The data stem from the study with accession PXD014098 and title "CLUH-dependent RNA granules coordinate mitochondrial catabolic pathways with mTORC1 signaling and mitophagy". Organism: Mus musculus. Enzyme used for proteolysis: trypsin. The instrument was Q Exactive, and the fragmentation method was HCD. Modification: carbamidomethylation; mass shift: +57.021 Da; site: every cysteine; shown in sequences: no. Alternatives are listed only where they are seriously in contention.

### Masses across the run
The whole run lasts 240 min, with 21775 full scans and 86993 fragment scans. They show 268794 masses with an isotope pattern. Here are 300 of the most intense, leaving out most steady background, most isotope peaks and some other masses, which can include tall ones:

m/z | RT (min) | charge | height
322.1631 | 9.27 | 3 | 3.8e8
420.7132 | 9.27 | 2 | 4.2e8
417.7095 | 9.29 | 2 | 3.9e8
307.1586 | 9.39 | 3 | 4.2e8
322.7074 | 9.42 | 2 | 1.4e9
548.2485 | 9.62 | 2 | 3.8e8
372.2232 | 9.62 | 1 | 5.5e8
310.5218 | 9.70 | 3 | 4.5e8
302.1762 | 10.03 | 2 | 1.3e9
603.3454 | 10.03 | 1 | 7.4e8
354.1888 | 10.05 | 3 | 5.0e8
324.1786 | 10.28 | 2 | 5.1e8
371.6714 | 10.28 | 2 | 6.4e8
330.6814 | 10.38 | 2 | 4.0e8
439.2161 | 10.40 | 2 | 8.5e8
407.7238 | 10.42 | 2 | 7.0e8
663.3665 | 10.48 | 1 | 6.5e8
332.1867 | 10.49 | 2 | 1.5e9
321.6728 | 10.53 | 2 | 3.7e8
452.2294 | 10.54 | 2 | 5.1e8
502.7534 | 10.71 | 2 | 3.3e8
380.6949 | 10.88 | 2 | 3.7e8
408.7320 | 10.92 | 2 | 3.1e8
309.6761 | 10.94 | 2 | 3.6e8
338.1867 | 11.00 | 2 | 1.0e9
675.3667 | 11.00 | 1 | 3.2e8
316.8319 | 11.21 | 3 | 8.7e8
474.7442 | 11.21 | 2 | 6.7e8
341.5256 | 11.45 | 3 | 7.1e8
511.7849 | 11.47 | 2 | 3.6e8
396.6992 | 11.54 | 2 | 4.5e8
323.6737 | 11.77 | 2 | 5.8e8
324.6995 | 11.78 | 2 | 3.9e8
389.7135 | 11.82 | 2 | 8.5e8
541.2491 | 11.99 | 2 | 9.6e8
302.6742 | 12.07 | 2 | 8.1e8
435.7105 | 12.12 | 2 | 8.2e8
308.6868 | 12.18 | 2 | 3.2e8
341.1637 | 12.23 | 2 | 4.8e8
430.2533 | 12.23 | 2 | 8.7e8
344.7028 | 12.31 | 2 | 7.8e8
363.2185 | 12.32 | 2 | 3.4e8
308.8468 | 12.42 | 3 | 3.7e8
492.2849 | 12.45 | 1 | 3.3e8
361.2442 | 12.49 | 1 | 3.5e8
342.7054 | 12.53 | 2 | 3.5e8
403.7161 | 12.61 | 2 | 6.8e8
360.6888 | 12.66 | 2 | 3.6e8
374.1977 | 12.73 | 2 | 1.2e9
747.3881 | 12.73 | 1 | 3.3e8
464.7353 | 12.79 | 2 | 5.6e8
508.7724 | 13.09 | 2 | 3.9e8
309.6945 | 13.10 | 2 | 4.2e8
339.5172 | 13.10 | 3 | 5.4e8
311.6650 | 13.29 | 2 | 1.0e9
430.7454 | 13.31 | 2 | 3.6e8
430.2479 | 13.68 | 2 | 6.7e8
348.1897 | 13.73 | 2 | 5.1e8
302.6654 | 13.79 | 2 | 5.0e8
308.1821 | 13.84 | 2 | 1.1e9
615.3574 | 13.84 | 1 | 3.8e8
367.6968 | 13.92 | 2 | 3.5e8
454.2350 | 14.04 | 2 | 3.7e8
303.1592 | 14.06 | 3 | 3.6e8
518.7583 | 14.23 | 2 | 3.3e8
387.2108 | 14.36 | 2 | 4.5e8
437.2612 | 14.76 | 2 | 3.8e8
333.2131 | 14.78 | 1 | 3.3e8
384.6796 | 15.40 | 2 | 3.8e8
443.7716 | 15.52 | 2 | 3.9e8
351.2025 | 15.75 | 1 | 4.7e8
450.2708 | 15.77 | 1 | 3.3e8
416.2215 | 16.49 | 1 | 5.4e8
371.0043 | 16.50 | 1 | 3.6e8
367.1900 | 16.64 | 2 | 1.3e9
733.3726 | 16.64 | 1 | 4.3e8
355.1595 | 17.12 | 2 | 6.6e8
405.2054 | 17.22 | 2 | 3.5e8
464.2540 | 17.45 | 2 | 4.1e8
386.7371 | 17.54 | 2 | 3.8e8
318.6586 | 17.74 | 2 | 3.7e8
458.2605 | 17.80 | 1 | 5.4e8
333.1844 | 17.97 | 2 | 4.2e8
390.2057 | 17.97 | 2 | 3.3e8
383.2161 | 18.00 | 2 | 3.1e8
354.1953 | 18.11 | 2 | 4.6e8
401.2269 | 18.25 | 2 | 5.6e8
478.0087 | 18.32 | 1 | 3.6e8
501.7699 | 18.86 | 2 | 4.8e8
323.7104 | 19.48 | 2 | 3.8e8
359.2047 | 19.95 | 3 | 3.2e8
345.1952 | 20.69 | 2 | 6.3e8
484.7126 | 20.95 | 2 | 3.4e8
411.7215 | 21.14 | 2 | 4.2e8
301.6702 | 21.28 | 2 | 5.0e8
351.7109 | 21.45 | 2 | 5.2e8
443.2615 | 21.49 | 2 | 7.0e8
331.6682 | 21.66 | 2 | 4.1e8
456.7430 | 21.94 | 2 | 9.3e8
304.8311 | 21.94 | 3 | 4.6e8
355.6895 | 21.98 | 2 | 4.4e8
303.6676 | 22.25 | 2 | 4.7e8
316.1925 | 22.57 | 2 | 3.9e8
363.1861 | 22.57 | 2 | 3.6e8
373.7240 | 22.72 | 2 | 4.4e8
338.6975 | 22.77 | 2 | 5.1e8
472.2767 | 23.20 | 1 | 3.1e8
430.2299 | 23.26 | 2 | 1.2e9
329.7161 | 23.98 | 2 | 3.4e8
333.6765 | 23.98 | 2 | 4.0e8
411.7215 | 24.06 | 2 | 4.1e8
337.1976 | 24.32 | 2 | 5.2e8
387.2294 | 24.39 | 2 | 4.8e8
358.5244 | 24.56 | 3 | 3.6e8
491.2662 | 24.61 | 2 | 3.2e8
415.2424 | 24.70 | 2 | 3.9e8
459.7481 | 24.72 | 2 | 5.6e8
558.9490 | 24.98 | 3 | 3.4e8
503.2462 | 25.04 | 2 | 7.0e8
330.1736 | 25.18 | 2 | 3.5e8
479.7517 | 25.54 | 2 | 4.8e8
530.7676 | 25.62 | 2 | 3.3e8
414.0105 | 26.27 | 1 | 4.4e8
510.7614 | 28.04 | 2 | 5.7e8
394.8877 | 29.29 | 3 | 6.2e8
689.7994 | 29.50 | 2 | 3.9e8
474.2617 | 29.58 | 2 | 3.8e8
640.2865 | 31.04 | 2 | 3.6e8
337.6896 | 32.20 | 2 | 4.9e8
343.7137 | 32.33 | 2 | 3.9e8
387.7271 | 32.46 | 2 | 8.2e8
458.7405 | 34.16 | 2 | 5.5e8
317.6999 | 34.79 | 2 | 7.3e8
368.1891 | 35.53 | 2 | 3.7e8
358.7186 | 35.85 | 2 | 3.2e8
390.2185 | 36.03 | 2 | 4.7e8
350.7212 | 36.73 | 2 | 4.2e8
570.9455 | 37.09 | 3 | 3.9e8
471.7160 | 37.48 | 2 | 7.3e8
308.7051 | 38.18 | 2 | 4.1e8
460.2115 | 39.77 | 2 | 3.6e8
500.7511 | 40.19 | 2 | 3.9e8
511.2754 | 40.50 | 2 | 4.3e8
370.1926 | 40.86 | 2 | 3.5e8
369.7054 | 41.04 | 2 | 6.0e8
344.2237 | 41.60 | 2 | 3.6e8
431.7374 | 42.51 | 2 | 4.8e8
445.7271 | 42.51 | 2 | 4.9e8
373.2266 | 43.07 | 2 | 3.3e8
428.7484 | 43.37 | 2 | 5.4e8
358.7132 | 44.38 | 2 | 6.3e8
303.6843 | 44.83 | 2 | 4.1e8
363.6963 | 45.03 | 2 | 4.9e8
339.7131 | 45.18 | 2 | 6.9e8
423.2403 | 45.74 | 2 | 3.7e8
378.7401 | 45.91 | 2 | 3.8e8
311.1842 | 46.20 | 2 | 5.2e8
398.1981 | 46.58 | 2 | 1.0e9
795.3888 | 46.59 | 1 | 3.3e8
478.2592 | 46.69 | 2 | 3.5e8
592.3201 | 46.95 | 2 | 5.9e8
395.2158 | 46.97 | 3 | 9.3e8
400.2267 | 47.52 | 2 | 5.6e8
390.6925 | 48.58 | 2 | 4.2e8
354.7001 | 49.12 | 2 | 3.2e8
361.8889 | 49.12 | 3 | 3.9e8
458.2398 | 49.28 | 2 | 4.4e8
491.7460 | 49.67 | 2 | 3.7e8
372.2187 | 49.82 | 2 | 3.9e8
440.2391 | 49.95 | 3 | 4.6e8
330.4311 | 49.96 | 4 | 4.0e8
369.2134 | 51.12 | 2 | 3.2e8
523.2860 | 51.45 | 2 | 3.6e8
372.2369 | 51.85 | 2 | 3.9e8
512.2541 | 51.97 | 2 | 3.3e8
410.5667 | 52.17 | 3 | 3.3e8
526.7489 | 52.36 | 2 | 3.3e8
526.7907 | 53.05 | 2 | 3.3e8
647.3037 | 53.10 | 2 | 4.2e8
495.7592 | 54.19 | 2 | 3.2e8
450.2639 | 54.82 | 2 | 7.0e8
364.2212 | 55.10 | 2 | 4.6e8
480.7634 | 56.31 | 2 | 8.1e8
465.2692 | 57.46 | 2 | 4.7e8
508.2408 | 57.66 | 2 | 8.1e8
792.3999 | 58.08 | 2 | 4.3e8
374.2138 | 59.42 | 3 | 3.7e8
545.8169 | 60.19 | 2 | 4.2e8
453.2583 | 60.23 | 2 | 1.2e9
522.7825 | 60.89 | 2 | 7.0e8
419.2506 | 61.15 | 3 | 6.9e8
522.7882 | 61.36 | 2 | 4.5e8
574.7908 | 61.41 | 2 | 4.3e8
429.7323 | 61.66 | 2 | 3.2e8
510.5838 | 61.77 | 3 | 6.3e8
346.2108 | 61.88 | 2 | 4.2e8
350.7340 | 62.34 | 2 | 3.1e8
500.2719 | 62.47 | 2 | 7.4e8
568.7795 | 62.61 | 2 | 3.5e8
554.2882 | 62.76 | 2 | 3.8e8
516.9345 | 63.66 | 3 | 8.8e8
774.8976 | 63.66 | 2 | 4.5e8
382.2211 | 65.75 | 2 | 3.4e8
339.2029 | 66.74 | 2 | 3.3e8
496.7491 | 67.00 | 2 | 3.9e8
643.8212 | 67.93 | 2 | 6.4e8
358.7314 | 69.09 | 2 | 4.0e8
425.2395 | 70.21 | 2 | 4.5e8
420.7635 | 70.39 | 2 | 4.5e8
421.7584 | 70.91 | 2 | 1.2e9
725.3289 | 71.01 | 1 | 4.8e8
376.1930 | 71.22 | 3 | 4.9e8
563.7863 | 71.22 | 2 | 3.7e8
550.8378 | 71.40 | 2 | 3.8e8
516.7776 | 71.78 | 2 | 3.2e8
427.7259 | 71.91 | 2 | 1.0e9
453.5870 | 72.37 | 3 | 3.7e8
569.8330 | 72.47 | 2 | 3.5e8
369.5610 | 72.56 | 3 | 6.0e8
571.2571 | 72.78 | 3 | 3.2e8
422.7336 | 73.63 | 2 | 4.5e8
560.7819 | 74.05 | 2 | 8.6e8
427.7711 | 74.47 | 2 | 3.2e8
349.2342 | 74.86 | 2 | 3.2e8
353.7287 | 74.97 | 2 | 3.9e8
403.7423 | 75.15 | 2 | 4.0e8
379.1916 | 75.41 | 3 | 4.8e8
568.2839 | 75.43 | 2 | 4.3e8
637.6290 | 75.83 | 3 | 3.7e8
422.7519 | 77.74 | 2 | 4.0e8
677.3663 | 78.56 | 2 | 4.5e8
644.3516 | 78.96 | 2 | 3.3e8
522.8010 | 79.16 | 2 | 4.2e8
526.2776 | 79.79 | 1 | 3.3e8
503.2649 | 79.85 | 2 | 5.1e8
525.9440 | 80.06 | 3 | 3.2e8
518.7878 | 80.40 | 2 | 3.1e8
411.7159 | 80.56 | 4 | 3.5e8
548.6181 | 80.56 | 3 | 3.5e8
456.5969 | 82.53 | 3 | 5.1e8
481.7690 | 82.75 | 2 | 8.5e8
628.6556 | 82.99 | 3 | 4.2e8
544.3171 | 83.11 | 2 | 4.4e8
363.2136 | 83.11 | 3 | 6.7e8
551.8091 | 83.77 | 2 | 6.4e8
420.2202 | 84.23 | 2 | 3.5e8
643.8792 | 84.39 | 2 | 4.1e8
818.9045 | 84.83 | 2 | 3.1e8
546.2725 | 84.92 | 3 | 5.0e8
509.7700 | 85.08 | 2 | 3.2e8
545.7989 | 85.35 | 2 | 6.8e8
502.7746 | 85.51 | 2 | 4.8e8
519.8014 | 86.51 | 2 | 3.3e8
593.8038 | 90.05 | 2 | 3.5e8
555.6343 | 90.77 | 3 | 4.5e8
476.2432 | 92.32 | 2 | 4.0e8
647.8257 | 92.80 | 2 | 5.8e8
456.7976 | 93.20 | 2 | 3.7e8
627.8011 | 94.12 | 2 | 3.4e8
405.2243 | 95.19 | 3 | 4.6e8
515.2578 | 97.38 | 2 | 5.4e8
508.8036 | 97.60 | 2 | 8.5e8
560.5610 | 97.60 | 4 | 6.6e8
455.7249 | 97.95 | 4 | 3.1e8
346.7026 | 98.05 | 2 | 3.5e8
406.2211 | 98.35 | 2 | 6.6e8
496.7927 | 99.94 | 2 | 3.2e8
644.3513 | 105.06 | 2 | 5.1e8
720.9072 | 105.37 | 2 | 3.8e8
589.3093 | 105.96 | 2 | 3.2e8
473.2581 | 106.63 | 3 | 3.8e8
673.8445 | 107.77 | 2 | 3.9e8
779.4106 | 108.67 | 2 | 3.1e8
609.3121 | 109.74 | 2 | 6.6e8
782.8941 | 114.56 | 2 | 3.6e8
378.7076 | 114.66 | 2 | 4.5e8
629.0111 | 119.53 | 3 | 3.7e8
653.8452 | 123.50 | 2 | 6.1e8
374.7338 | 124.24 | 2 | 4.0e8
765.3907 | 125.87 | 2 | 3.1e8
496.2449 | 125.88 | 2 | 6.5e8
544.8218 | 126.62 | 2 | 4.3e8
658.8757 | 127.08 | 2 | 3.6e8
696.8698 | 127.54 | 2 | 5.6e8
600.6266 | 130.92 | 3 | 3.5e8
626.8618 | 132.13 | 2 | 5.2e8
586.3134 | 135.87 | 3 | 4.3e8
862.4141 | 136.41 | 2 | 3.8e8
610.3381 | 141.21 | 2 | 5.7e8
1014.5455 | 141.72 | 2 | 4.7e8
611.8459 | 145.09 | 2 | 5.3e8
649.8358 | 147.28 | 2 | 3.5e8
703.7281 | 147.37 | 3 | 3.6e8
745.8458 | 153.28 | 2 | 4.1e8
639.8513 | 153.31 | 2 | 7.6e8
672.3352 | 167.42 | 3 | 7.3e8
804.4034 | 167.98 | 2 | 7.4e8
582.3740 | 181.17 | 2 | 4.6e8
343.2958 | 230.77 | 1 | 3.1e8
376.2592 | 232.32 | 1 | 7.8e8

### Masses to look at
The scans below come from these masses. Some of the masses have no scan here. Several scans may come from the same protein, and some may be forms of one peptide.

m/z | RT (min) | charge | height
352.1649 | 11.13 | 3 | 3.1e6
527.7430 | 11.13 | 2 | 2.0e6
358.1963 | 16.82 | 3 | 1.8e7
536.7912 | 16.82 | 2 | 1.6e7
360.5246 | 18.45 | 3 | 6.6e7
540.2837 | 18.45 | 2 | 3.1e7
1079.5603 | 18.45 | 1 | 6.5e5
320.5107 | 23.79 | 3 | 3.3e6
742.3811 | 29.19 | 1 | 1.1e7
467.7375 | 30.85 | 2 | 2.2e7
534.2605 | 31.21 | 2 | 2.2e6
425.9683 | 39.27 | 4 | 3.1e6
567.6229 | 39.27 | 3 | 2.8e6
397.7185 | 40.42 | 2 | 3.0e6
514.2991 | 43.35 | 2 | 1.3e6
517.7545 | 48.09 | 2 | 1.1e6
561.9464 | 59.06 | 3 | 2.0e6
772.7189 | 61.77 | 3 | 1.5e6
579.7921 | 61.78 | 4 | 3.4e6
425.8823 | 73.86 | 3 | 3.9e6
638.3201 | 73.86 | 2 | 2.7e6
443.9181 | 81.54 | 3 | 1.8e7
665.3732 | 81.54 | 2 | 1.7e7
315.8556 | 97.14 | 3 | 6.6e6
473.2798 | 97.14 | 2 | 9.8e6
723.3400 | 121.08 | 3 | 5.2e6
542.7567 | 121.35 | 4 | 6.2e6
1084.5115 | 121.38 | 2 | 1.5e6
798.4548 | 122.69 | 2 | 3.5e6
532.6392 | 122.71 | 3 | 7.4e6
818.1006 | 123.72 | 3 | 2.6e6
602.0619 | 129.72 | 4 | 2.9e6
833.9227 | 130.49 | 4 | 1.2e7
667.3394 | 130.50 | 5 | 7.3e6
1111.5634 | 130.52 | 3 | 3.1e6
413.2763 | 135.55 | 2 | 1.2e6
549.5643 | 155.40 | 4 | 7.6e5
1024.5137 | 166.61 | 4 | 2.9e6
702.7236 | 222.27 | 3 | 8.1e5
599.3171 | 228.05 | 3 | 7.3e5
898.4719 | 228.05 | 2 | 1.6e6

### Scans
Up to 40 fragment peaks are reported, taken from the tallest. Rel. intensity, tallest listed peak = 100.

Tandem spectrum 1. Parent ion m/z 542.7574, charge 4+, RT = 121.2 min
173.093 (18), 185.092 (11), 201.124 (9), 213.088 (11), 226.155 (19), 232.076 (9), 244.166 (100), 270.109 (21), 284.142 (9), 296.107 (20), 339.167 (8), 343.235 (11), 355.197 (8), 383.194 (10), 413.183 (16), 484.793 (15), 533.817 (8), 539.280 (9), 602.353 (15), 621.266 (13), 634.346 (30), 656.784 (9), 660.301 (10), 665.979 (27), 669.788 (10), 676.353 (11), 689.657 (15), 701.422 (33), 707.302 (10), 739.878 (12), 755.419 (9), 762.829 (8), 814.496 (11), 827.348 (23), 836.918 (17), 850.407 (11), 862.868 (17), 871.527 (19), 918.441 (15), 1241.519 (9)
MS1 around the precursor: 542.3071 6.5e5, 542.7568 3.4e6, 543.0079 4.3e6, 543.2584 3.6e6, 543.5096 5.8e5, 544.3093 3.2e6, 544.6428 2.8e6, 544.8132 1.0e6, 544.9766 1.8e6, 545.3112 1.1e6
Best candidate: TACYGHFGRSEFPWEVPK
Confidence: near certain
Lower-ranked matches: n/a
Peaks accounted for: 173.093 b2, 226.155 y2-H2O, 244.166 y2, 343.235 y3, 413.183 int(PWE), 539.280 y13+++, 665.979 y16+++, 689.657 y17+++, 707.302 b12++, 739.878 y12++, 836.918 y14++

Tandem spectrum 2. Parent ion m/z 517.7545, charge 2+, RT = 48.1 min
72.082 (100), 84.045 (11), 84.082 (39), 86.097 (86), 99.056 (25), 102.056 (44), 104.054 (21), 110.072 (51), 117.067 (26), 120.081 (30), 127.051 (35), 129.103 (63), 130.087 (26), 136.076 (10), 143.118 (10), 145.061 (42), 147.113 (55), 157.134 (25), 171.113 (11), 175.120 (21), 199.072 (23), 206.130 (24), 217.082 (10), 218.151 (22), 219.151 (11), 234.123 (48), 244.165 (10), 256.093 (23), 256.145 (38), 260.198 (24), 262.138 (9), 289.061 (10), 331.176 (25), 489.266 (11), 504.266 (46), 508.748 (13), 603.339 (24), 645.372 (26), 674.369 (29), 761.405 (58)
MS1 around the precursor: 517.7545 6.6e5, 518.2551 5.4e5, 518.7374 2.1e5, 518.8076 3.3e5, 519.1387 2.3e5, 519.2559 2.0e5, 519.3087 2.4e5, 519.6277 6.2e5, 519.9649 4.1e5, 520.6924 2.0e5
Best candidate: GSESAVDELK
Confidence: near certain
Lower-ranked matches: n/a
Peaks accounted for: 72.082 imm(V), 84.045 imm(E-H2O), 84.082 imm(K-NH3), 86.097 imm(L/I), 102.056 imm(E), 117.067 a2, 127.051 b2-H2O, 129.103 y1-H2O, 130.087 y1-NH3, 143.118 int(AV-CO), 145.061 b2, 147.113 y1, 171.113 int(AV), 199.072 int(SE-H2O), 217.082 int(SE), 256.093 b3-H2O, 260.198 y2, 504.266 y4, 508.748 precursor-H2O++, 603.339 y5, 674.369 y6, 761.405 y7

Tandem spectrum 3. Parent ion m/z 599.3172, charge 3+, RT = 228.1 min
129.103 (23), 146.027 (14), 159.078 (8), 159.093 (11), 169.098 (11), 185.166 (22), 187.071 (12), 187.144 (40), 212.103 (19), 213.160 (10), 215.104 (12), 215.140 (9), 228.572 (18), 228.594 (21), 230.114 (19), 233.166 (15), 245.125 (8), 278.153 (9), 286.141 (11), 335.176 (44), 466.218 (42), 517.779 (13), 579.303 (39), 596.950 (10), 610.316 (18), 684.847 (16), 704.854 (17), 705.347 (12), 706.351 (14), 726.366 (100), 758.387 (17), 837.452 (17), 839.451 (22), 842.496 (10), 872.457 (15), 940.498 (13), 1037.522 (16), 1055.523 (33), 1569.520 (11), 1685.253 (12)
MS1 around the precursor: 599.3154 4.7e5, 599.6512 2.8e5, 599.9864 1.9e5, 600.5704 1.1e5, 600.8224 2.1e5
Best candidate: GATIVDALDTLFIMGMK
Confidence: near certain
Lower-ranked matches: n/a
Peaks accounted for: 129.103 y1-H2O, 159.078 int(DA-CO), 185.166 int(IV-CO), 187.071 int(DA), 187.144 int(TI-CO), 212.103 b3-H2O, 213.160 int(IV), 215.104 int(VD), 215.140 int(TI), 230.114 b3, 278.153 y2, 286.141 int(VDA), 335.176 y3, 466.218 y4, 579.303 y5, 610.316 b7-H2O, 726.366 y6, 839.451 y7, 940.498 y8, 1037.522 y9-H2O, 1055.523 y9

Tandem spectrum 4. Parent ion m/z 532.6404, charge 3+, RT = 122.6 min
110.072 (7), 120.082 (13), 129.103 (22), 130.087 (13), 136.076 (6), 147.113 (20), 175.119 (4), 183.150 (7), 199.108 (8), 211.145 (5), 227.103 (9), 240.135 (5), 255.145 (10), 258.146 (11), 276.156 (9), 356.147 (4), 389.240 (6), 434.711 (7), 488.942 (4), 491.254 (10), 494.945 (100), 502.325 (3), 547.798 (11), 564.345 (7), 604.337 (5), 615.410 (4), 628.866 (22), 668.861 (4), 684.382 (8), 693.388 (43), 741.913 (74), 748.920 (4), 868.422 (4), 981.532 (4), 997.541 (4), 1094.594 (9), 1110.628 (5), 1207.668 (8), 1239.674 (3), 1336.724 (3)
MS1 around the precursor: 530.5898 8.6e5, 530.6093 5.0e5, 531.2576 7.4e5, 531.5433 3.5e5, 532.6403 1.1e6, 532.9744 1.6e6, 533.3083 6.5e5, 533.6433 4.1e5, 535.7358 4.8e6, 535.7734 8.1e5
Best candidate: LPEEIQRDILLEK
Confidence: near certain
Lower-ranked matches: n/a
Peaks accounted for: 129.103 y1-H2O, 130.087 y1-NH3, 147.113 y1, 183.150 a2, 199.108 int(PE-CO), 211.145 b2, 227.103 int(PE), 258.146 y2-H2O, 276.156 y2, 356.147 int(PEE), 389.240 y3, 491.254 b8++, 494.945 y12+++, 502.325 y4, 547.798 b9++, 564.345 y9++, 604.337 b10++, 615.410 y5, 628.866 y10++, 684.382 y11-H2O++, 693.388 y11++, 741.913 y12++, 1094.594 b9, 1207.668 b10

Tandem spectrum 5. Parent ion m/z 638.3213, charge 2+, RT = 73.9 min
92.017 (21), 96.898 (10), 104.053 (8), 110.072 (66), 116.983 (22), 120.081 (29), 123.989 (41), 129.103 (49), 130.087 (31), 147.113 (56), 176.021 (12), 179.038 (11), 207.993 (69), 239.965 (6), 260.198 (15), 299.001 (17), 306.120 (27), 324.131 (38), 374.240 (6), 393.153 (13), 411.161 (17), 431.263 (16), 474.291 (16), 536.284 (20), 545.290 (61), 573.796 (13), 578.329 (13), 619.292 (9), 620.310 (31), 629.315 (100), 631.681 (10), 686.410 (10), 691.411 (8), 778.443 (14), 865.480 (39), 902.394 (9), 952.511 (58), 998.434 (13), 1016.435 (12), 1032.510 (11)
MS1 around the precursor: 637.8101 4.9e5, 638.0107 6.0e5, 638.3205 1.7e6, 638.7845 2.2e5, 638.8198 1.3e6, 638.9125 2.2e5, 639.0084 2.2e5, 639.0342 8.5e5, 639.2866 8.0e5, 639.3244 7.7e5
Best candidate: EGHSSSLFGNIK
Confidence: near certain
Lower-ranked matches: n/a
Peaks accounted for: 110.072 imm(H), 120.081 imm(F), 129.103 y1-H2O, 130.087 y1-NH3, 147.113 y1, 260.198 y2, 306.120 b3-H2O, 324.131 b3, 374.240 y3, 393.153 b4-H2O, 411.161 b4, 431.263 y4, 536.284 y10-H2O++, 545.290 y10++, 573.796 y11++, 578.329 y5, 629.315 precursor-H2O++, 691.411 y6, 778.443 y7, 865.480 y8, 902.394 b9, 952.511 y9, 998.434 b10-H2O, 1016.435 b10

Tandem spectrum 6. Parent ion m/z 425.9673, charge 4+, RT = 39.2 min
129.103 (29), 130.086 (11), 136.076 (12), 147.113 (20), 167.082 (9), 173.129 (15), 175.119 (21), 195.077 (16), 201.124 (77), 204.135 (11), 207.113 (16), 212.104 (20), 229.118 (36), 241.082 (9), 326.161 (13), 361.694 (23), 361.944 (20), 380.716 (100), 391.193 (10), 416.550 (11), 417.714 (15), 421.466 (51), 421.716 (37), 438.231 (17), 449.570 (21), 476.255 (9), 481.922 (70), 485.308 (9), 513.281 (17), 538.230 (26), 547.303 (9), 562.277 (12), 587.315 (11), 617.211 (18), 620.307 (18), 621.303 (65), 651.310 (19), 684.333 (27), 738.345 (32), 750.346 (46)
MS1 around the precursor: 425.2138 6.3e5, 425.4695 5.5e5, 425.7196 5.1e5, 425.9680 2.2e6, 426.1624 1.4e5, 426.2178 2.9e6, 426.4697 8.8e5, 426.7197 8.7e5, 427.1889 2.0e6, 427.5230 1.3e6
Best candidate: QEPVRTDDGRAMAVR
Confidence: near certain
Lower-ranked matches: n/a
Peaks accounted for: 175.119 y1, 241.082 b2-NH3, 361.694 y13++++, 361.944 y13++++ M+1, 380.716 y7++, 416.550 y11+++, 421.466 precursor-H2O++++, 421.716 precursor-NH3++++, 438.231 y8++, 449.570 y12+++, 481.922 y13+++, 547.303 y5, 684.333 int(PVRTDD)

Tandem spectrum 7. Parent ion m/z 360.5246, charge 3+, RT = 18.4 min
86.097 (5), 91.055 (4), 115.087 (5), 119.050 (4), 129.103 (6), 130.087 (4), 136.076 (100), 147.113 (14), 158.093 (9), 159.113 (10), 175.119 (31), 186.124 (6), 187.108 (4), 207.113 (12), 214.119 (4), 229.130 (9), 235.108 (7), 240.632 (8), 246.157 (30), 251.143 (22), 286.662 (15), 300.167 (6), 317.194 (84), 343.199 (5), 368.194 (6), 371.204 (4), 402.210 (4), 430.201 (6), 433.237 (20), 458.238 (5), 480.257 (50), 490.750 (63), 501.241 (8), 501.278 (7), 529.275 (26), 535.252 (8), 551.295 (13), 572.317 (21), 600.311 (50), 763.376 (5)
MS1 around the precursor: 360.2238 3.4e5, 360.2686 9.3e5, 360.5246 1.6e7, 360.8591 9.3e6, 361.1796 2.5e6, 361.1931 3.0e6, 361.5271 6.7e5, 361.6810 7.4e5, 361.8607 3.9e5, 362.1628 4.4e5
Best candidate: VDRSAAYAAR
Confidence: near certain
Lower-ranked matches: n/a
Peaks accounted for: 136.076 imm(Y), 158.093 y1-NH3, 175.119 y1, 187.108 a2, 207.113 int(AY-CO), 229.130 y2-NH3, 235.108 int(AY), 240.632 y4++, 246.157 y2, 300.167 y3-NH3, 317.194 y3, 371.204 b3, 433.237 y8++, 458.238 b4, 480.257 y4, 490.750 y9++, 501.278 a5, 529.275 b5, 551.295 y5, 572.317 a6, 600.311 b6, 763.376 b7

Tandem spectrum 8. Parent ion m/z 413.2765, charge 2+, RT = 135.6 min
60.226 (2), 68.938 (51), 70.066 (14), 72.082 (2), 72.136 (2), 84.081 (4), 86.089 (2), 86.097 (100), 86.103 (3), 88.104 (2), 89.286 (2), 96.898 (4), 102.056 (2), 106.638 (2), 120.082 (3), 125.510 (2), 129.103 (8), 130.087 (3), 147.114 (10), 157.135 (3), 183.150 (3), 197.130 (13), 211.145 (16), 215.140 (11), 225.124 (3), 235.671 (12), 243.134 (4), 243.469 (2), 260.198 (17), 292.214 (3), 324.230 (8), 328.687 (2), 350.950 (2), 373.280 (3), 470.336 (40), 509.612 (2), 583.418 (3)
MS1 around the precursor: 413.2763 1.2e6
Best candidate: unknown

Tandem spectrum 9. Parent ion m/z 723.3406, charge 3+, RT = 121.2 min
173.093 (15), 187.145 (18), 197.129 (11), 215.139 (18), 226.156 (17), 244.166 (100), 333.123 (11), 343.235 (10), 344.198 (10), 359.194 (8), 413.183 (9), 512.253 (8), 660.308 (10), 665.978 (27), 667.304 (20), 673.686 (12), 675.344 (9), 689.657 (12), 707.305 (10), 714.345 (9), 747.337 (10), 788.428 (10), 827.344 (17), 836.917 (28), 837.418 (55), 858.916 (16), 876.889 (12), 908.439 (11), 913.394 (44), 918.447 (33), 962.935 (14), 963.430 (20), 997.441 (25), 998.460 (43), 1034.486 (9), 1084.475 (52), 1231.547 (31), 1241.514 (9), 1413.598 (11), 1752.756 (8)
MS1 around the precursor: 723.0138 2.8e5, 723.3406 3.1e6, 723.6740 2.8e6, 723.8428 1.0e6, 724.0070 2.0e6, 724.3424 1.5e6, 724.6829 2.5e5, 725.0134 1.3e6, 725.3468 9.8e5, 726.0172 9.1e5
The same neutral mass as scan 1, at another charge and at about the same time. Shared peaks include scan 1's b2, b12++, y2, y3, y14++, y16+++ and y17+++.
Best candidate: TACYGHFGRSEFPWEVPK
Confidence: very likely
Lower-ranked matches: n/a
Peaks accounted for: 173.093 b2, 226.156 y2-H2O, 244.166 y2, 333.123 b3, 343.235 y3, 413.183 int(PWE), 512.253 int(PWEV), 665.978 y16+++, 689.657 y17+++, 707.305 b12++, 836.917 y14++, 837.418 y14++ M+1, 913.394 b15++, 918.447 y15++, 962.935 b16++, 963.430 b16++ M+1, 998.460 y16++, 1413.598 b12

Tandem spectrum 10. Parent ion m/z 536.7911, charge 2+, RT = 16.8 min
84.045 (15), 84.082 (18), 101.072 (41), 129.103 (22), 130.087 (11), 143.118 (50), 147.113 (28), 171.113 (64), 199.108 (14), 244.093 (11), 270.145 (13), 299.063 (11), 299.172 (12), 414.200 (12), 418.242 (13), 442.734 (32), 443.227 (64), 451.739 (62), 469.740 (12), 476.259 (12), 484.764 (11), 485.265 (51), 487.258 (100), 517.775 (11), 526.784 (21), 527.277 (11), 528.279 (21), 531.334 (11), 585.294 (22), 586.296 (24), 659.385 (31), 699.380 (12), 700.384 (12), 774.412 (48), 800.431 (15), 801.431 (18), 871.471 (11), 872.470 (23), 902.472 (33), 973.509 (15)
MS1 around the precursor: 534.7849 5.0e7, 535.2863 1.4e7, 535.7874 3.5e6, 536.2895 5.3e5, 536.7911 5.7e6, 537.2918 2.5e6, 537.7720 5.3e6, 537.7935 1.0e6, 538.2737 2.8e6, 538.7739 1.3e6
Best candidate: VAQDQLRDK
Confidence: near certain
Lower-ranked matches: n/a
Peaks accounted for: 84.045 imm(Q-NH3), 84.082 imm(K-NH3), 101.072 imm(Q), 129.103 y1-H2O, 130.087 y1-NH3, 143.118 a2, 147.113 y1, 171.113 b2, 244.093 int(QD), 299.172 b3, 414.200 b4, 418.242 y3, 442.734 y7-H2O++, 443.227 y7-NH3++, 451.739 y7++, 487.258 y8++, 528.279 precursor-NH3++, 659.385 y5, 774.412 y6, 902.472 y7, 973.509 y8

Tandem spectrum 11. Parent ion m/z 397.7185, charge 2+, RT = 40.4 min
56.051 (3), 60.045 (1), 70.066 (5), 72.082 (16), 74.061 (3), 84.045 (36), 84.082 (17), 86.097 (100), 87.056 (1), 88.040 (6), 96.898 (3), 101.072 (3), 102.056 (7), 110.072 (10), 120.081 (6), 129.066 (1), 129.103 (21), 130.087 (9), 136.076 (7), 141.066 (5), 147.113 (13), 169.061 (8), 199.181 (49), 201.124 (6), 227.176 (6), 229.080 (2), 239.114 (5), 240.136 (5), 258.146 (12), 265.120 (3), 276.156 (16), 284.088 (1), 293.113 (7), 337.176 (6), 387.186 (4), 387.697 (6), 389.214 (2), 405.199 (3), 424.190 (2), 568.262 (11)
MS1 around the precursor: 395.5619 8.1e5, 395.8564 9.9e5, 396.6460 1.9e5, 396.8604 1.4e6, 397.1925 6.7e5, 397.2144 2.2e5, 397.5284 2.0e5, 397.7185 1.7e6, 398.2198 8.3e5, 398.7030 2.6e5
Best candidate: no confident match

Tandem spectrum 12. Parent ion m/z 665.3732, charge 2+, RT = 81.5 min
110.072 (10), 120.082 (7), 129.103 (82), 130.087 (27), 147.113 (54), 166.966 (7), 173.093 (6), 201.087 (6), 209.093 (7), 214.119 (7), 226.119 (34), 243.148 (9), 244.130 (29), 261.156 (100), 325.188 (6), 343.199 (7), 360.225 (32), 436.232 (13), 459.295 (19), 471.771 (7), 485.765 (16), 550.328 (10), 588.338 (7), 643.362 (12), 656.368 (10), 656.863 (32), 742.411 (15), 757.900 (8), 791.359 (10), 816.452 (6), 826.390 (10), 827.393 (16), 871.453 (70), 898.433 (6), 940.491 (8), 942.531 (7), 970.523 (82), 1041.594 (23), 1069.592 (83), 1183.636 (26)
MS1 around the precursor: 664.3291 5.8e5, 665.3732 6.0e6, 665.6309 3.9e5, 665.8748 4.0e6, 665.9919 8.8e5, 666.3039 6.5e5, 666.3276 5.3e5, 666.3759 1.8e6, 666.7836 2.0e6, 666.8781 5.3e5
Best candidate: TERELLEVVNK
Confidence: near certain
Lower-ranked matches: n/a
Peaks accounted for: 129.103 y1-H2O, 130.087 y1-NH3, 147.113 y1, 214.119 int(VN), 243.148 y2-H2O, 244.130 y2-NH3, 261.156 y2, 343.199 y3-NH3, 360.225 y3, 436.232 b7++, 459.295 y4, 485.765 b8++, 550.328 y9++, 588.338 y5, 656.368 precursor-H2O++, 656.863 precursor-NH3++, 742.411 b6, 871.453 b7, 942.531 a8, 970.523 b8, 1041.594 a9, 1069.592 b9, 1183.636 b10

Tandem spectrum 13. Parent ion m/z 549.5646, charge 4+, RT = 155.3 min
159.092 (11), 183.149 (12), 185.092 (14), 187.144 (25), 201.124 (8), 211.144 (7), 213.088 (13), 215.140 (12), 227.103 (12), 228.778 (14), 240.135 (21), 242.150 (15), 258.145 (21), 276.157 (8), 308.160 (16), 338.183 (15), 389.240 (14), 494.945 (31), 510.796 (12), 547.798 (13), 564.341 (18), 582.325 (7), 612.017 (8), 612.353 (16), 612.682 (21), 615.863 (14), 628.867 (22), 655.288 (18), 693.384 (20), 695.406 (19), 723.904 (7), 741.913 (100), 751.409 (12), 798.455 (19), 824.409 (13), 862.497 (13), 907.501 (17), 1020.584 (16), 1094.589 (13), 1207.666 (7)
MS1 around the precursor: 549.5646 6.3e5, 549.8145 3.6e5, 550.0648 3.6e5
Compared with scan 4, this peptide measures about 599.33 Da heavier. The peaks in common include scan 4's y2, y3, y9++, y10++, y11++, y12++ and y12+++.
Best candidate: ETLQKLPEEIQRDILLEK
Confidence: very likely
Lower-ranked matches: n/a
Peaks accounted for: 183.149 int(LP-CO), 187.144 int(TL-CO), 211.144 int(LP), 213.088 b2-H2O, 215.140 int(TL), 227.103 int(PE), 242.150 int(LQ), 258.145 y2-H2O, 276.157 y2, 389.240 y3, 494.945 y12+++, 564.341 y9++, 582.325 b5-H2O, 628.867 y10++, 693.384 y11++, 695.406 b6-H2O, 741.913 y12++, 798.455 y13++, 862.497 y14++

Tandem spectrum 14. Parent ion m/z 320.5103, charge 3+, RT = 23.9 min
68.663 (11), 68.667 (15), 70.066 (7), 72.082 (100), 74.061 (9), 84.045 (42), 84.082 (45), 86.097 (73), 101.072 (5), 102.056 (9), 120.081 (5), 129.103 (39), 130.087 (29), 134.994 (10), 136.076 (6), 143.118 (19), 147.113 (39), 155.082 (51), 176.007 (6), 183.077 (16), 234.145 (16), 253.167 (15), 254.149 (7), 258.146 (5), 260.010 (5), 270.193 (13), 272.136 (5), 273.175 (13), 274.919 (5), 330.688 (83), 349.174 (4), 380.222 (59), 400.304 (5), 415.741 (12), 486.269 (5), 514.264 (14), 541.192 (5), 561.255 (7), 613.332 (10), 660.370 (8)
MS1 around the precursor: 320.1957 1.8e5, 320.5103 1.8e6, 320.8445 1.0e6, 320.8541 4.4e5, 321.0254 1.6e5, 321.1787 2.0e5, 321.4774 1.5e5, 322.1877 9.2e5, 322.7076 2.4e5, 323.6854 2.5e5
Best candidate: EAVDRLEK
Confidence: near certain
Lower-ranked matches: n/a
Peaks accounted for: 72.082 imm(V), 74.061 y1++, 84.045 imm(E-H2O), 84.082 imm(K-NH3), 86.097 imm(L/I), 102.056 a1, 129.103 y1-H2O, 130.087 y1-NH3, 147.113 y1, 183.077 b2-H2O, 258.146 y2-H2O, 270.193 int(RL), 272.136 int(DR), 273.175 y4++, 330.688 y5++, 380.222 y6++, 415.741 y7++, 514.264 int(DRLE), 660.370 y5

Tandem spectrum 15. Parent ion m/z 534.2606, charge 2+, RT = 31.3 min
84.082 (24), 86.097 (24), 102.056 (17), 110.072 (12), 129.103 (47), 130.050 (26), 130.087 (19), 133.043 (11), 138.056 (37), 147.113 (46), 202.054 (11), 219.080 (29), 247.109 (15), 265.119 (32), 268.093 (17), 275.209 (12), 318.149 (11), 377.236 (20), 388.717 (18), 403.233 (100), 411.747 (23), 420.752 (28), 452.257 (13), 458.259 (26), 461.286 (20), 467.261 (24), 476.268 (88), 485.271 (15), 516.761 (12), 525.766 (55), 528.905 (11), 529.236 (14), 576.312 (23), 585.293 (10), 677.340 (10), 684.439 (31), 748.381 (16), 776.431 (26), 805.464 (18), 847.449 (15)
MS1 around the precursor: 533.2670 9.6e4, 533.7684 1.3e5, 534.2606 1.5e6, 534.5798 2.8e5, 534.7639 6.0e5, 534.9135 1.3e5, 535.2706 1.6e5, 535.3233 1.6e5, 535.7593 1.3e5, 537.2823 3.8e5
Best candidate: not identified

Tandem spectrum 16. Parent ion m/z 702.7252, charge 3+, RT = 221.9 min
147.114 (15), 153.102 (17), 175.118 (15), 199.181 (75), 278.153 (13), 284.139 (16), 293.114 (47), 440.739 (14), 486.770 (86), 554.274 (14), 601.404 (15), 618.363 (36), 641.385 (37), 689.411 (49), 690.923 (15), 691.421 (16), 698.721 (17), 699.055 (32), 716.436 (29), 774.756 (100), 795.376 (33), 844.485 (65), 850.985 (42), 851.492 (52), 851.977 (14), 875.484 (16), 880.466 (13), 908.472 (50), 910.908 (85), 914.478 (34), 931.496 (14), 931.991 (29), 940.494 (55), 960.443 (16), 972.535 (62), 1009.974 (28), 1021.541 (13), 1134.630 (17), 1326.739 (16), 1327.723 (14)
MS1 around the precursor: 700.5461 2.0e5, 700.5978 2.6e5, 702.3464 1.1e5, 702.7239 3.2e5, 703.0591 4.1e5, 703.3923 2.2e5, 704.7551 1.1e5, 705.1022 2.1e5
Best candidate: LLPAFHTPSGIPWALLNMK
Confidence: near certain
Lower-ranked matches: n/a
Peaks accounted for: 147.114 y1, 199.181 a2, 278.153 y2, 486.770 y8++, 554.274 int(PAFHT), 618.363 y5, 689.411 y6, 875.484 y7, 931.496 y17-H2O++, 931.991 y17-NH3++, 940.494 y17++, 972.535 y8, 1021.541 b10, 1134.630 b11, 1326.739 y12

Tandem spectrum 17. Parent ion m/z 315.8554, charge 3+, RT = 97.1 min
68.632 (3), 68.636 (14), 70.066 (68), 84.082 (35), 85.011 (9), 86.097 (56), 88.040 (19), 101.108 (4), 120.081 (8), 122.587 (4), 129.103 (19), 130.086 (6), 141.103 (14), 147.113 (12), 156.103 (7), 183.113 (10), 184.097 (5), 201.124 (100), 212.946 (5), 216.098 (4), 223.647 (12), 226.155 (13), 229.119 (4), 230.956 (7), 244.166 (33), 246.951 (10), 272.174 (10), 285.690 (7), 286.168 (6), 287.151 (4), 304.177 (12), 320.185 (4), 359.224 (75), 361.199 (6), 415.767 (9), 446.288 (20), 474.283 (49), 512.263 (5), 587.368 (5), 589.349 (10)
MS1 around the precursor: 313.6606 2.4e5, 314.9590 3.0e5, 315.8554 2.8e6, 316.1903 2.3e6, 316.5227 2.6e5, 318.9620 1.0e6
Best candidate: DLFRGLPK
Confidence: near certain
Lower-ranked matches: n/a
Peaks accounted for: 70.066 imm(P), 84.082 imm(K-NH3), 86.097 imm(L/I), 88.040 a1, 101.108 imm(K), 120.081 imm(F), 122.587 y2++, 129.103 y1-H2O, 130.086 y1-NH3, 147.113 y1, 201.124 a2, 226.155 y2-H2O, 229.119 b2, 244.166 y2, 285.690 y5++, 304.177 int(FR), 359.224 y6++, 361.199 int(FRG), 415.767 y7++, 474.283 int(LFRG)

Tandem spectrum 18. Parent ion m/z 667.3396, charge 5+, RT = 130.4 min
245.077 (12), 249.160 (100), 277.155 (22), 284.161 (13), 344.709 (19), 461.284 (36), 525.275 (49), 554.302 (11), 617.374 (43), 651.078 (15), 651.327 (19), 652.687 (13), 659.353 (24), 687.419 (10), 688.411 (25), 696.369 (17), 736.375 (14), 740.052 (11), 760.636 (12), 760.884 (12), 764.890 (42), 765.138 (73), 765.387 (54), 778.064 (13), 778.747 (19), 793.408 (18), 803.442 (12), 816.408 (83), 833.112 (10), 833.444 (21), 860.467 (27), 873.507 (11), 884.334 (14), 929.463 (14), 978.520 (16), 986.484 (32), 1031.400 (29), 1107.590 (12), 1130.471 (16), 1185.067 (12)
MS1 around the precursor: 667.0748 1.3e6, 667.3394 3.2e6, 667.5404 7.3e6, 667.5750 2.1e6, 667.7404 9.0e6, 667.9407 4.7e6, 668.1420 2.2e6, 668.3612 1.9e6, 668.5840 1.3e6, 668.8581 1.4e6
Best candidate: YLDEDTVYHLQPSGRFVIGGPQGDAGVTGRK
Confidence: very likely
Lower-ranked matches: n/a
Peaks accounted for: 249.160 a2, 277.155 b2, 344.709 y7++, 461.284 y4, 617.374 y6, 652.687 y20+++, 688.411 y7, 778.747 y23+++, 803.442 y8, 833.112 y24+++, 833.444 y24+++ M+1, 860.467 y9, 978.520 y20++

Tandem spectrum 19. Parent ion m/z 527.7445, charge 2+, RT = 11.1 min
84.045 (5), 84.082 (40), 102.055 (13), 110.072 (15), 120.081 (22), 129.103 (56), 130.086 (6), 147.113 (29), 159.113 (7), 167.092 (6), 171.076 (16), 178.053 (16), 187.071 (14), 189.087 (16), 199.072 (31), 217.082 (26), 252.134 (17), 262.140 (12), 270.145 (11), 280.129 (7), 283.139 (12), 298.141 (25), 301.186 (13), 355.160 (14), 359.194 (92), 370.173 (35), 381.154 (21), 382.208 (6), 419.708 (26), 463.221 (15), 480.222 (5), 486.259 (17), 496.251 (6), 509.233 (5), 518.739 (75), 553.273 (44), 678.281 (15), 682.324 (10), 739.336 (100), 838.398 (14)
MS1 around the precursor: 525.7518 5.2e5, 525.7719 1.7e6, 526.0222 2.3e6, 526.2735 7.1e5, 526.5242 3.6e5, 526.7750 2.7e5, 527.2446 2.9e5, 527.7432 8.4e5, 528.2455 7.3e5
Best candidate: ESVGEGHPDK
Confidence: near certain
Lower-ranked matches: n/a
Peaks accounted for: 84.045 imm(E-H2O), 84.082 imm(K-NH3), 102.055 a1, 110.072 imm(H), 129.103 y1-H2O, 130.086 y1-NH3, 147.113 y1, 187.071 int(GE), 189.087 a2, 199.072 b2-H2O, 217.082 b2, 262.140 y2, 298.141 b3-H2O, 355.160 b4-H2O, 359.194 y3, 370.173 y7++, 381.154 int(GEGH), 419.708 y8++, 463.221 y9++, 496.251 y4, 518.739 precursor-H2O++, 553.273 y5, 678.281 b7-H2O, 682.324 y6, 739.336 y7, 838.398 y8

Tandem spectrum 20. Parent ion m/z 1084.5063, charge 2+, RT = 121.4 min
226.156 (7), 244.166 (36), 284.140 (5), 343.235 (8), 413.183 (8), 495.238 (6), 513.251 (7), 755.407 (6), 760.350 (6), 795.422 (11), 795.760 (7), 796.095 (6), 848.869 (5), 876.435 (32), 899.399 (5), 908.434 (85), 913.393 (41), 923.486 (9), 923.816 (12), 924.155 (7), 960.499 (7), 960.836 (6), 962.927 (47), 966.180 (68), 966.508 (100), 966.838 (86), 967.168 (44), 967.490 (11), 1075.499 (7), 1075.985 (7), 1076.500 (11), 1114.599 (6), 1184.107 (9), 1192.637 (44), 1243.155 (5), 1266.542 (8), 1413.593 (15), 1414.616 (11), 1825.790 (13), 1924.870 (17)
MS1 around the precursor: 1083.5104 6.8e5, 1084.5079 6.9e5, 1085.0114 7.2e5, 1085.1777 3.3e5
Same neutral mass as scan 9, in a different charge state and at about the same time. Recurring here: scan 9's b12, b15++, b16++, y2 and y3.
Best candidate: TACYGHFGRSEFPWEVPK
Confidence: very likely
Lower-ranked matches: n/a
Peaks accounted for: 226.156 y2-H2O, 244.166 y2, 343.235 y3, 413.183 int(PWE), 755.407 y6, 848.869 b14++, 913.393 b15++, 962.927 b16++, 1075.499 precursor-H2O++, 1075.985 precursor-NH3++, 1266.542 b11, 1413.593 b12, 1825.790 b15, 1924.870 b16

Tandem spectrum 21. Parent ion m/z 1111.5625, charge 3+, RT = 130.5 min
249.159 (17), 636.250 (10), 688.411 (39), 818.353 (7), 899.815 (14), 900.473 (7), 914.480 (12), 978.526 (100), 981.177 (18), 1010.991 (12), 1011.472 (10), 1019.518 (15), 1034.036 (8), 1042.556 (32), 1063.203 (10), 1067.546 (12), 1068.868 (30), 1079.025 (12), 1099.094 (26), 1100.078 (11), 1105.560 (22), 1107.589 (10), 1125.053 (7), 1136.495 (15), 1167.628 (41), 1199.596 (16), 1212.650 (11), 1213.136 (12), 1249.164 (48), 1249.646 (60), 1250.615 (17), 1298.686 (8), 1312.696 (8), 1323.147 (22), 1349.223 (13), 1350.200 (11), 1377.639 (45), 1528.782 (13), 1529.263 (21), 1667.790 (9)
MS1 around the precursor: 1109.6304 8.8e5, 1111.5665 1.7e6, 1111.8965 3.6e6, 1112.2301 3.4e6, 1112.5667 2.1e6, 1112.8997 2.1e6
Best candidate: YLDEDTVYHLQPSGRFVIGGPQGDAGVTGRK
Confidence: very likely
Lower-ranked matches: n/a
Peaks accounted for: 249.159 a2, 636.250 b5, 688.411 y7, 818.353 b7-H2O, 978.526 y20++, 981.177 y28+++, 1010.991 b17++, 1019.518 y29+++, 1034.036 y21-NH3++, 1042.556 y21++, 1067.546 b18++, 1099.094 y22++, 1105.560 precursor-H2O+++, 1136.495 b9, 1167.628 y23++, 1199.596 y13, 1249.164 y24++, 1298.686 y25++, 1312.696 y14, 1323.147 b24++, 1349.223 y26++, 1377.639 b11, 1528.782 y29++

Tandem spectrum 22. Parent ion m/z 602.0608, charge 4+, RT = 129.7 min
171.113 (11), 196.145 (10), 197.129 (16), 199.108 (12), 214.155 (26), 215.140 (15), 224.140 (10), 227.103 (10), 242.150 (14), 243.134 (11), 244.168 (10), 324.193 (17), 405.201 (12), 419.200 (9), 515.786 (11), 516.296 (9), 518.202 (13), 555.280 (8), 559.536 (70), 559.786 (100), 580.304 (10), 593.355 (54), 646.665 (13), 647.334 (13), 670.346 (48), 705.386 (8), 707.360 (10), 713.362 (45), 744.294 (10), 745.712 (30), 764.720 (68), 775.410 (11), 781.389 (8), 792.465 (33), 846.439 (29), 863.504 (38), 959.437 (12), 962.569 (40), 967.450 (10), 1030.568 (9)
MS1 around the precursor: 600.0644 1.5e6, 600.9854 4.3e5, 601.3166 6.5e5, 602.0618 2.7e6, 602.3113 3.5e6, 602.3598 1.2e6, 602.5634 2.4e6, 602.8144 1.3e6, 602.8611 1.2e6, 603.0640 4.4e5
Best candidate: LGPEAFRFDGGVEAIATRQNEK
Confidence: very likely
Lower-ranked matches: n/a
Peaks accounted for: 171.113 b2, 515.786 y9++, 559.536 y20++++, 559.786 y20++++ M+1, 580.304 y10++, 646.665 y17+++, 670.346 y18+++, 713.362 y19+++, 745.712 y20+++, 764.720 y21+++, 775.410 y6, 846.439 y7, 1030.568 y9

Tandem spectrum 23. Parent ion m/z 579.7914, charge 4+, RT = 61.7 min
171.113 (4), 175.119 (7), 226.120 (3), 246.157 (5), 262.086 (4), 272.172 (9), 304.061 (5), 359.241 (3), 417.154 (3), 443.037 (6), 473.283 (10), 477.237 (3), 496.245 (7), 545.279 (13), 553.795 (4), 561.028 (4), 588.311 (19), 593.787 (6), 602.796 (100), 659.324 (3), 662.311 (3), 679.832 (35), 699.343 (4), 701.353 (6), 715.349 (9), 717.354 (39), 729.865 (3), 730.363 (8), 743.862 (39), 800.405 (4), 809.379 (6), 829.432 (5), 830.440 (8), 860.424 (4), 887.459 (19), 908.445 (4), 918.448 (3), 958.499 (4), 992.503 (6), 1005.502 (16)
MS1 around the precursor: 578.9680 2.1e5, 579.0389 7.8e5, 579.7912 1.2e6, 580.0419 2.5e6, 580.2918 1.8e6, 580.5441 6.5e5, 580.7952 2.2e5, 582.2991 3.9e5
Best candidate: VRHREEGAPGDPGAGLEDNLAR
Confidence: near certain
Lower-ranked matches: n/a
Peaks accounted for: 171.113 int(GL), 175.119 y1, 226.120 int(GAP), 246.157 y2, 359.241 y3, 473.283 y4, 477.237 b14+++, 496.245 b15+++, 545.279 b10++, 588.311 y5, 593.787 b11-H2O++, 602.796 b11++, 679.832 b13++, 699.343 y6-H2O, 715.349 b14++, 717.354 y6, 743.862 b15++, 800.405 b16++, 830.440 y7, 887.459 y8, 918.448 b8-NH3, 958.499 y9

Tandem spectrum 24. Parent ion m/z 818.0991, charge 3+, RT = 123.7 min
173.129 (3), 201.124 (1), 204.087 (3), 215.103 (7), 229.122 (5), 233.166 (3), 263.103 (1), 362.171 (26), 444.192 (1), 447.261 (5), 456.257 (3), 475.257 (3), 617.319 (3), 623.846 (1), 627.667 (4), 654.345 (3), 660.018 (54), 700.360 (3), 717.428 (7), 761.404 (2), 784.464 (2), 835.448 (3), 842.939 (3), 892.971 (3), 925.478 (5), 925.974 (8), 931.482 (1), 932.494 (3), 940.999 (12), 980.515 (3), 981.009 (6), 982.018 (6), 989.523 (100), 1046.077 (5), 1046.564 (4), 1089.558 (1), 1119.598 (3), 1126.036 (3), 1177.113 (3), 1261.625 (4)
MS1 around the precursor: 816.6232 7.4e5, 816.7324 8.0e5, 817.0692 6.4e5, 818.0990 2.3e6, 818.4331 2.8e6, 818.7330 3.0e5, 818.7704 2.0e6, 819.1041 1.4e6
Best candidate: VDFLPPVGVENREPADATIREK
Confidence: very likely
Lower-ranked matches: n/a
Peaks accounted for: 215.103 b2, 263.103 int(DF), 362.171 b3, 447.261 a4, 475.257 b4, 717.428 y6, 842.939 y15++, 932.494 y17-NH3++, 940.999 y17++, 980.515 y18-H2O++, 981.009 y18-NH3++, 989.523 y18++, 1046.077 y19++, 1119.598 y20++, 1177.113 y21++

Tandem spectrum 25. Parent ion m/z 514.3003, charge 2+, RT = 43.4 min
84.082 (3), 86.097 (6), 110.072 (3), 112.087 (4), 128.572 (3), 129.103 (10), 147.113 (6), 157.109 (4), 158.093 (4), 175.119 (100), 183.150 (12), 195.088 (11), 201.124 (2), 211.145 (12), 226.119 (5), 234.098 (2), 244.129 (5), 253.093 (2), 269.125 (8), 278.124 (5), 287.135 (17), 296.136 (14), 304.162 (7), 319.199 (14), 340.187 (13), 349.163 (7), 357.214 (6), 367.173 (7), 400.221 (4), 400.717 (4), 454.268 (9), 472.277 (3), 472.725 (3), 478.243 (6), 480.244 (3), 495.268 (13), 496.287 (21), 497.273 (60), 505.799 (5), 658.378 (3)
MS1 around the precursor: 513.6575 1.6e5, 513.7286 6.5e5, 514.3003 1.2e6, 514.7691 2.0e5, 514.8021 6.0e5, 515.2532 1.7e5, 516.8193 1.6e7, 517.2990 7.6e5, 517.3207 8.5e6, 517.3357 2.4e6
Best candidate: unknown

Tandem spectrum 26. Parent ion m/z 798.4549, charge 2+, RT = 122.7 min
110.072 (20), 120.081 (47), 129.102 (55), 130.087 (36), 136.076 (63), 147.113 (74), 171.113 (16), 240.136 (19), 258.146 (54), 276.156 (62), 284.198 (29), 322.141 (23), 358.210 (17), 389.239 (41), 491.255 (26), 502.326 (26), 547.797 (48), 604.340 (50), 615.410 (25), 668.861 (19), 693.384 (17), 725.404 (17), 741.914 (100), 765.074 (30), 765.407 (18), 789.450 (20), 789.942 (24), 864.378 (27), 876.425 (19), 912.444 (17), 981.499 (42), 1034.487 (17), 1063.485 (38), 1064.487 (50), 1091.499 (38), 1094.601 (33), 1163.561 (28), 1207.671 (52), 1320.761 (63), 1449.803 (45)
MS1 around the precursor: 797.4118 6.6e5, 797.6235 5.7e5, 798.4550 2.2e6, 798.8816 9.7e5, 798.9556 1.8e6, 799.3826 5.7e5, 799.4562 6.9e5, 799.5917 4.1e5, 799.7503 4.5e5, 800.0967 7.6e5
Same neutral mass as scan 4, in a different charge state and at about the same time. Recurring here: that scan's b10++, y1, y2, y3, y4, y5, y11++ and y12++.
Best candidate: LPEEIQRDILLEK
Confidence: near certain
Lower-ranked matches: n/a
Peaks accounted for: 129.102 y1-H2O, 130.087 y1-NH3, 147.113 y1, 258.146 y2-H2O, 276.156 y2, 389.239 y3, 491.255 b8++, 502.326 y4, 547.797 b9++, 604.340 b10++, 615.410 y5, 693.384 y11++, 725.404 b12++, 741.914 y12++, 789.450 precursor-H2O++, 789.942 precursor-NH3++, 981.499 b8, 1207.671 b10, 1320.761 b11, 1449.803 b12

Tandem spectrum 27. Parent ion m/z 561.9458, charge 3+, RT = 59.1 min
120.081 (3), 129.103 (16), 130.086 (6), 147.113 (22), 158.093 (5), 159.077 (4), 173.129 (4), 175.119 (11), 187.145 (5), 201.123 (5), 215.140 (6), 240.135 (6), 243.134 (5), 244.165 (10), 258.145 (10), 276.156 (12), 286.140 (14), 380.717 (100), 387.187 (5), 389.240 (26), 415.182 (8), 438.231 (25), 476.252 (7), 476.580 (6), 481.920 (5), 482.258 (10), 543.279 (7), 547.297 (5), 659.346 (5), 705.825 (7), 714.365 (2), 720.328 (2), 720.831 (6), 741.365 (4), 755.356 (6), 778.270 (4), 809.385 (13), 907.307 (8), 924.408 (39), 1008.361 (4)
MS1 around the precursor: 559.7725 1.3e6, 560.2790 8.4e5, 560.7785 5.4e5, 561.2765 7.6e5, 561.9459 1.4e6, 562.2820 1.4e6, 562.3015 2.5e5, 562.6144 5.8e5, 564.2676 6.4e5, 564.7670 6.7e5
Against scan 6, the neutral mass is about 17.02 Da lighter. The peaks in common include scan 6's y1, y5, y7++, y8++ and y13+++.
Best candidate: (-17.03)-QEPVRTDDGRAMAVR
Confidence: very likely
Lower-ranked matches: n/a
Peaks accounted for: 158.093 y1-NH3, 175.119 y1, 380.717 y7++, 438.231 y8++, 481.920 y13+++, 547.297 y5, 705.825 b13++, 755.356 b14++, 809.385 b7, 924.408 b8

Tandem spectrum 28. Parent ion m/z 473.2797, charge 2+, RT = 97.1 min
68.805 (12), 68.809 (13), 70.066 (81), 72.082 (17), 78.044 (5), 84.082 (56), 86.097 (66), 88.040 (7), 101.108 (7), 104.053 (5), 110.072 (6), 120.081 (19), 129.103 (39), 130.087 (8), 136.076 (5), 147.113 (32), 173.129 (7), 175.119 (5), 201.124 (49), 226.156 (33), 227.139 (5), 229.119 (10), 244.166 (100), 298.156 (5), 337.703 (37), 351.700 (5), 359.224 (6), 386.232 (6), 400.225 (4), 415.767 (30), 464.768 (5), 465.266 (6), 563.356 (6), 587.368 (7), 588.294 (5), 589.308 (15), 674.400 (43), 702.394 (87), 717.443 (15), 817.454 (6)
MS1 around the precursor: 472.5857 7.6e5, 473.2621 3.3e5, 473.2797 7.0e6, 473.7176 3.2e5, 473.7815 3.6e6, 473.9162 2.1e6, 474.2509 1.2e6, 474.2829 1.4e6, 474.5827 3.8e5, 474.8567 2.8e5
The same neutral mass as scan 17, in a different charge state and at about the same time. The peaks in common include that scan's b2, y1, y2, y6++ and y7++.
Best candidate: DLFRGLPK
Confidence: near certain
Lower-ranked matches: n/a
Peaks accounted for: 70.066 imm(P), 84.082 imm(K-NH3), 86.097 imm(L/I), 88.040 a1, 101.108 imm(K), 120.081 imm(F), 129.103 y1-H2O, 130.087 y1-NH3, 147.113 y1, 201.124 a2, 226.156 y2-H2O, 227.139 y2-NH3, 229.119 b2, 244.166 y2, 351.700 b6++, 359.224 y6++, 400.225 b7++, 415.767 y7++, 464.768 precursor-NH3++, 589.308 b5, 674.400 a6, 702.394 b6, 717.443 y6

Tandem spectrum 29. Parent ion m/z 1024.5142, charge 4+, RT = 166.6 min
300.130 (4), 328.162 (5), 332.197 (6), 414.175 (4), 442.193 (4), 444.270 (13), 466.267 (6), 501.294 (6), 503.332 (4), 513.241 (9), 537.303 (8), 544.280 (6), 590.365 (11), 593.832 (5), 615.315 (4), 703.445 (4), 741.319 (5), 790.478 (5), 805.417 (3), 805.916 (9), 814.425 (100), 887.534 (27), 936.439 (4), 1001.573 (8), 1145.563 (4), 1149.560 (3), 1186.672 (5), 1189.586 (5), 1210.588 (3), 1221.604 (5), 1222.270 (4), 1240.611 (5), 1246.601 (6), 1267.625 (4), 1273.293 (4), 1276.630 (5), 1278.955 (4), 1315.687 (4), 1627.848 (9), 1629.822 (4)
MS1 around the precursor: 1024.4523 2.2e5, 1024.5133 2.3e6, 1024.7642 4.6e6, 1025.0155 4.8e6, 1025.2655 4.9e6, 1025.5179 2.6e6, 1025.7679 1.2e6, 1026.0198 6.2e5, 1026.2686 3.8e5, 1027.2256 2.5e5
Best candidate: no confident match

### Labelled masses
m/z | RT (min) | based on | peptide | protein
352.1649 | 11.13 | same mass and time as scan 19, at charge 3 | ESVGEGHPDK | Mat1a (or a close relative)
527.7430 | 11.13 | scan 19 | ESVGEGHPDK | Mat1a (or a close relative)
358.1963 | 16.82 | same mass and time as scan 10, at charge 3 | VAQDQLRDK | Man1a1
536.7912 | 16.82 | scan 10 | VAQDQLRDK | Man1a1
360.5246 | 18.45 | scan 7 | VDRSAAYAAR | Mat1a (or a close relative)
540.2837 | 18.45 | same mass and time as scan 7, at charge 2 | VDRSAAYAAR | Mat1a (or a close relative)
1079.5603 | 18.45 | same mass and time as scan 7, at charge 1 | VDRSAAYAAR | Mat1a (or a close relative)
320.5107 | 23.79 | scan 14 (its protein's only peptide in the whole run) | EAVDRLEK | Gatc (rests on one peptide)
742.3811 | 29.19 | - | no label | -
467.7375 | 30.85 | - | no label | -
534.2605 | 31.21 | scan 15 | no label | -
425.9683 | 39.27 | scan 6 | QEPVRTDDGRAMAVR | Rhob
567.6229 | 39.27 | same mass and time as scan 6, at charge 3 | QEPVRTDDGRAMAVR | Rhob
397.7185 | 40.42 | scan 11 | no label | -
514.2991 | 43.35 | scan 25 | no label | -
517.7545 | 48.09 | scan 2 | GSESAVDELK | Shtn1
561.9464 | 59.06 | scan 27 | (-17.03)-QEPVRTDDGRAMAVR | Rhob
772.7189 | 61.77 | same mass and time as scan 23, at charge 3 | VRHREEGAPGDPGAGLEDNLAR | Man1a1
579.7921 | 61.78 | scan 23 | VRHREEGAPGDPGAGLEDNLAR | Man1a1
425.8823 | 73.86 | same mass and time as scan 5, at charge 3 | EGHSSSLFGNIK | Man1a1
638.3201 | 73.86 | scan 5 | EGHSSSLFGNIK | Man1a1
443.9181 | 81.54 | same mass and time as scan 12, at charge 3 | TERELLEVVNK | Mat1a
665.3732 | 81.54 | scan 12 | TERELLEVVNK | Mat1a
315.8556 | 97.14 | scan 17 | DLFRGLPK | Man1a1
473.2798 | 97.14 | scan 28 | DLFRGLPK | Man1a1
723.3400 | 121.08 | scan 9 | TACYGHFGRSEFPWEVPK | Mat1a
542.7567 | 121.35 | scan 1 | TACYGHFGRSEFPWEVPK | Mat1a
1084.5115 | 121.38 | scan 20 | TACYGHFGRSEFPWEVPK | Mat1a
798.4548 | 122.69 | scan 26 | LPEEIQRDILLEK | Man1a1
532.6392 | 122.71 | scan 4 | LPEEIQRDILLEK | Man1a1
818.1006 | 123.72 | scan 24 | VDFLPPVGVENREPADATIREK | Man1a1
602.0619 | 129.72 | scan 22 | LGPEAFRFDGGVEAIATRQNEK | Man1a1
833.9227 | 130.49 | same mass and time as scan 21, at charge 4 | YLDEDTVYHLQPSGRFVIGGPQGDAGVTGRK | Mat1a
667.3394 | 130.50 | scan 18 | YLDEDTVYHLQPSGRFVIGGPQGDAGVTGRK | Mat1a
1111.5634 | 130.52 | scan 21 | YLDEDTVYHLQPSGRFVIGGPQGDAGVTGRK | Mat1a
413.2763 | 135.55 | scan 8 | no label | -
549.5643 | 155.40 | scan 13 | ETLQKLPEEIQRDILLEK | Man1a1
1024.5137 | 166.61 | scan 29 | no label | -
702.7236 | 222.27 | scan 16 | LLPAFHTPSGIPWALLNMK | Man1a1
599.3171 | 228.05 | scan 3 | GATIVDALDTLFIMGMK | Man1a1
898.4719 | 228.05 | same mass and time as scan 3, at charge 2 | GATIVDALDTLFIMGMK | Man1a1

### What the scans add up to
- Scans 1, 7, 9, 12, 18, 19, 20 and 21: 5 peptides of S-adenosylmethionine synthase isoform type-1 (Mat1a, Q91X83). These scans cover residues 24-33, 236-266, 291-300, 342-352 and 375-392 of its 396 residues. 2 of the peptides could also come from a close relative.
- Scans 3, 4, 5, 10, 13, 16, 17, 22, 23, 24, 26 and 28: 10 peptides of Mannosyl-oligosaccharide 1,2-alpha-mannosidase IA (Man1a1, P45700). These scans cover residues 104-125, 139-156, 159-197, 228-256, 314-332 and 521-542 of its 655 residues.